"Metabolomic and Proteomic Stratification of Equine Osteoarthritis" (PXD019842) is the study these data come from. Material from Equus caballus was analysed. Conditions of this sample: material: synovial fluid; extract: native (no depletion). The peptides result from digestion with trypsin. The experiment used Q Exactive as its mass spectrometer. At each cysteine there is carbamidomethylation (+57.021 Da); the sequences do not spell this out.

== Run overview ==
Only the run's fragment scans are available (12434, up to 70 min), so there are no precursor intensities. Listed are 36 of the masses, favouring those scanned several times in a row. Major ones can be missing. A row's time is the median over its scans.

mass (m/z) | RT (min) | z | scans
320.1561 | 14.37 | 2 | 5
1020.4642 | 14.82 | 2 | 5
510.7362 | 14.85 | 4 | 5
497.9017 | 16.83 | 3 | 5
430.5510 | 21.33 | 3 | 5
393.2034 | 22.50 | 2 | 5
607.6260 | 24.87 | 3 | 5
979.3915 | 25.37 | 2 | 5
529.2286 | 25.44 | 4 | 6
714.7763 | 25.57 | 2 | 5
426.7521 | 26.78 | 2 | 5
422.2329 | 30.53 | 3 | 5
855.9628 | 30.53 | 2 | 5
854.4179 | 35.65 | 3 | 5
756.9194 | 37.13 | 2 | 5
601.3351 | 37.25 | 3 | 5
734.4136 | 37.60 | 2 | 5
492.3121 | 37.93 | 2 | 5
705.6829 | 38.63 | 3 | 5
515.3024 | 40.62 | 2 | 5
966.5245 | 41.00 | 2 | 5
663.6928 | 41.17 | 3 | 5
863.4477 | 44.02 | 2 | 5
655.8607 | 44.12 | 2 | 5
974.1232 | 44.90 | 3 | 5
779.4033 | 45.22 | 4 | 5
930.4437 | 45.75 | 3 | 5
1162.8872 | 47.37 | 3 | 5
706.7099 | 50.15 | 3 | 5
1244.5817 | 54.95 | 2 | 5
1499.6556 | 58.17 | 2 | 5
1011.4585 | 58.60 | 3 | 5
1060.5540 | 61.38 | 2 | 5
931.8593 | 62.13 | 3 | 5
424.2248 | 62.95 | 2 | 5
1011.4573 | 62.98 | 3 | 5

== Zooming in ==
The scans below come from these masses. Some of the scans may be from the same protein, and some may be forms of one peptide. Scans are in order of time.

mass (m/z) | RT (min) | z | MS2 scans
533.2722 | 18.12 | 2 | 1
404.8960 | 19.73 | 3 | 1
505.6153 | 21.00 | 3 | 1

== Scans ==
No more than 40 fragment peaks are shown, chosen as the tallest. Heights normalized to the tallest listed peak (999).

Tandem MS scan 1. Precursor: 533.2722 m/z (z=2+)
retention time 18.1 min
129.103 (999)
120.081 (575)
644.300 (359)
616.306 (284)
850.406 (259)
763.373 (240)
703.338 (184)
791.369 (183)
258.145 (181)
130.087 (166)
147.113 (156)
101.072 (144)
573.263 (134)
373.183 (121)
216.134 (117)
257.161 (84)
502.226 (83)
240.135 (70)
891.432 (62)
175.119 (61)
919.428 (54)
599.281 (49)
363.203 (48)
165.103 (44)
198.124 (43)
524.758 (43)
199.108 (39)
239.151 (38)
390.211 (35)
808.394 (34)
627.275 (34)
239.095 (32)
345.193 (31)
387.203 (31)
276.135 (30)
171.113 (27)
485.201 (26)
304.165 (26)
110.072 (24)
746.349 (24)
Assignments:
mz,ion
120.081,imm(F)
616.306,y5+
850.406,y7+
703.338,y6+
373.183,y3-NH3+
216.134,b2+
502.226,y4-NH3+
175.119,y1+
599.281,y5-NH3+
363.203,b3+
198.124,b2-H2O+
524.758,precursor-NH3++
199.108,b2-NH3+
390.211,y3+
345.193,b3-H2O+
Proposed sequence: SKFSPENTR
Posterior probability: 90%
Protein: Antithrombin-III (SERPINC1, A0A9L0S3J2)

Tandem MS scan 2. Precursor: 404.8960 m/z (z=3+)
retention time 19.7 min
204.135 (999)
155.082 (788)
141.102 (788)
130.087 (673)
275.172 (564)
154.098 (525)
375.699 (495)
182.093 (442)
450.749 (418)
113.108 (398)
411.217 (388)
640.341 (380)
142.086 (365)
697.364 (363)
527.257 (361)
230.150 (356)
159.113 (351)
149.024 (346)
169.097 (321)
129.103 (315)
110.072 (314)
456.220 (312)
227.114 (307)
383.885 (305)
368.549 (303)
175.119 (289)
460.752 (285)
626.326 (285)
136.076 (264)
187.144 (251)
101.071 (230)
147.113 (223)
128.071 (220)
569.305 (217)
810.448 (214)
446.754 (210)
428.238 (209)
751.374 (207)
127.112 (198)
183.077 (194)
Assignments: no ion series assigned
Proposed sequence: no reliable match

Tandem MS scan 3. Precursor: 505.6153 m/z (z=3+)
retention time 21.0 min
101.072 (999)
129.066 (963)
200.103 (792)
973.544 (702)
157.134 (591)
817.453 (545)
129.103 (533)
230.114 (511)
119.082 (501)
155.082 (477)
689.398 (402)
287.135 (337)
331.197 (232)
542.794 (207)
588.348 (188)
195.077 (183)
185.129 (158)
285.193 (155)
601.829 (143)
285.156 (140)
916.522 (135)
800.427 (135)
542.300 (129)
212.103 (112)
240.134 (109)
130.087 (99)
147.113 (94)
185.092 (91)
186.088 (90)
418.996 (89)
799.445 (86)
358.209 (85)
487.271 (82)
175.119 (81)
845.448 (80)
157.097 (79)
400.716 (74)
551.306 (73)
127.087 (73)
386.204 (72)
Assignments:
mz,ion
101.072,a2+
129.066,b2+
200.103,b3+
973.544,y9+
157.134,AI-CO internal
817.453,y7+
129.103,y1-H2O+
230.114,TQ internal
689.398,y6+
287.135,TQG internal
331.197,y3+
542.794,y10-NH3++
588.348,y5+
185.129,AI internal
601.829,y11++
285.156,QGV internal
916.522,y8+
800.427,y7-NH3+
542.300,b6+
212.103,TQ-H2O internal
130.087,y1-NH3+
147.113,y1+
185.092,PS internal
186.088,QG internal
799.445,y7-H2O+
487.271,y9++
157.097,y3-H2O++
400.716,y7-NH3++
551.306,y10++
386.204,TQGV internal
Proposed sequence: GAAITQGVQTTRPSK
Posterior probability: 99%
Protein: Immmunoglobulin lambda light chain variable region (IGL, A0A0A1E487)

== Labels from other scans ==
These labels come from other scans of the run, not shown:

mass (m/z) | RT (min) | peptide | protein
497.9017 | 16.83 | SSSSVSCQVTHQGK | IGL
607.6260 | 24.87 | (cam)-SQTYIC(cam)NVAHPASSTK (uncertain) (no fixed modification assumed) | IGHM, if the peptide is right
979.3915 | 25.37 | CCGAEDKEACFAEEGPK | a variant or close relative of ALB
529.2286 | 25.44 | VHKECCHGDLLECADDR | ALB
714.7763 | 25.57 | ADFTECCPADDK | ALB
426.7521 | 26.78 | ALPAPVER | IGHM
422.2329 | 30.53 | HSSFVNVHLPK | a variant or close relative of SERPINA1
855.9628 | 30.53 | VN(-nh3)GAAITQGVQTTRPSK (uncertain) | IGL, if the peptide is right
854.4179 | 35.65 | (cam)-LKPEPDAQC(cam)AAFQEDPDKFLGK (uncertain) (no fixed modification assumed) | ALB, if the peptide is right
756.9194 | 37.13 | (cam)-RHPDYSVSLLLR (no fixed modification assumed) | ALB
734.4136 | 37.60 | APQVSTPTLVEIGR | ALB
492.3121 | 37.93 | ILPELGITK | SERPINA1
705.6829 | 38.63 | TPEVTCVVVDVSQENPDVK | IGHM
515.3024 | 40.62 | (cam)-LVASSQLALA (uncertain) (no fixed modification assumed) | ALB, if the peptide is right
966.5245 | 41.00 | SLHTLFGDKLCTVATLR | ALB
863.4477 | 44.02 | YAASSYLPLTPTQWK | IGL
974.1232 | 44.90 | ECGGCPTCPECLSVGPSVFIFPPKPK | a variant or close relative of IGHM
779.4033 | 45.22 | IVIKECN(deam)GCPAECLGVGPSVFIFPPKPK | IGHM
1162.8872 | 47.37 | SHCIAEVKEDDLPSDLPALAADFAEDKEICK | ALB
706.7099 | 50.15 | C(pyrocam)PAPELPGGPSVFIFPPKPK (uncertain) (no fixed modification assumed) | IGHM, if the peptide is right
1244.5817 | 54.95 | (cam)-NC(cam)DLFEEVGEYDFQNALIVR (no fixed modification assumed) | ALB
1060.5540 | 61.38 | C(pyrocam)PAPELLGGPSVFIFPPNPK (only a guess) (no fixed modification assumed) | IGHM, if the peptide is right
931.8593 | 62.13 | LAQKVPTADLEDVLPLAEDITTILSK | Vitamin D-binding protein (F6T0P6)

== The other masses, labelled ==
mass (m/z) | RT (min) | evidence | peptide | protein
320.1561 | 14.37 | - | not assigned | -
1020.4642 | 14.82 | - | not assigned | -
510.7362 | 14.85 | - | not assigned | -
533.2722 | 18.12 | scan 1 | SKFSPENTR | SERPINC1
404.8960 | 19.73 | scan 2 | not assigned | -
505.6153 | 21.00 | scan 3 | GAAITQGVQTTRPSK | IGL
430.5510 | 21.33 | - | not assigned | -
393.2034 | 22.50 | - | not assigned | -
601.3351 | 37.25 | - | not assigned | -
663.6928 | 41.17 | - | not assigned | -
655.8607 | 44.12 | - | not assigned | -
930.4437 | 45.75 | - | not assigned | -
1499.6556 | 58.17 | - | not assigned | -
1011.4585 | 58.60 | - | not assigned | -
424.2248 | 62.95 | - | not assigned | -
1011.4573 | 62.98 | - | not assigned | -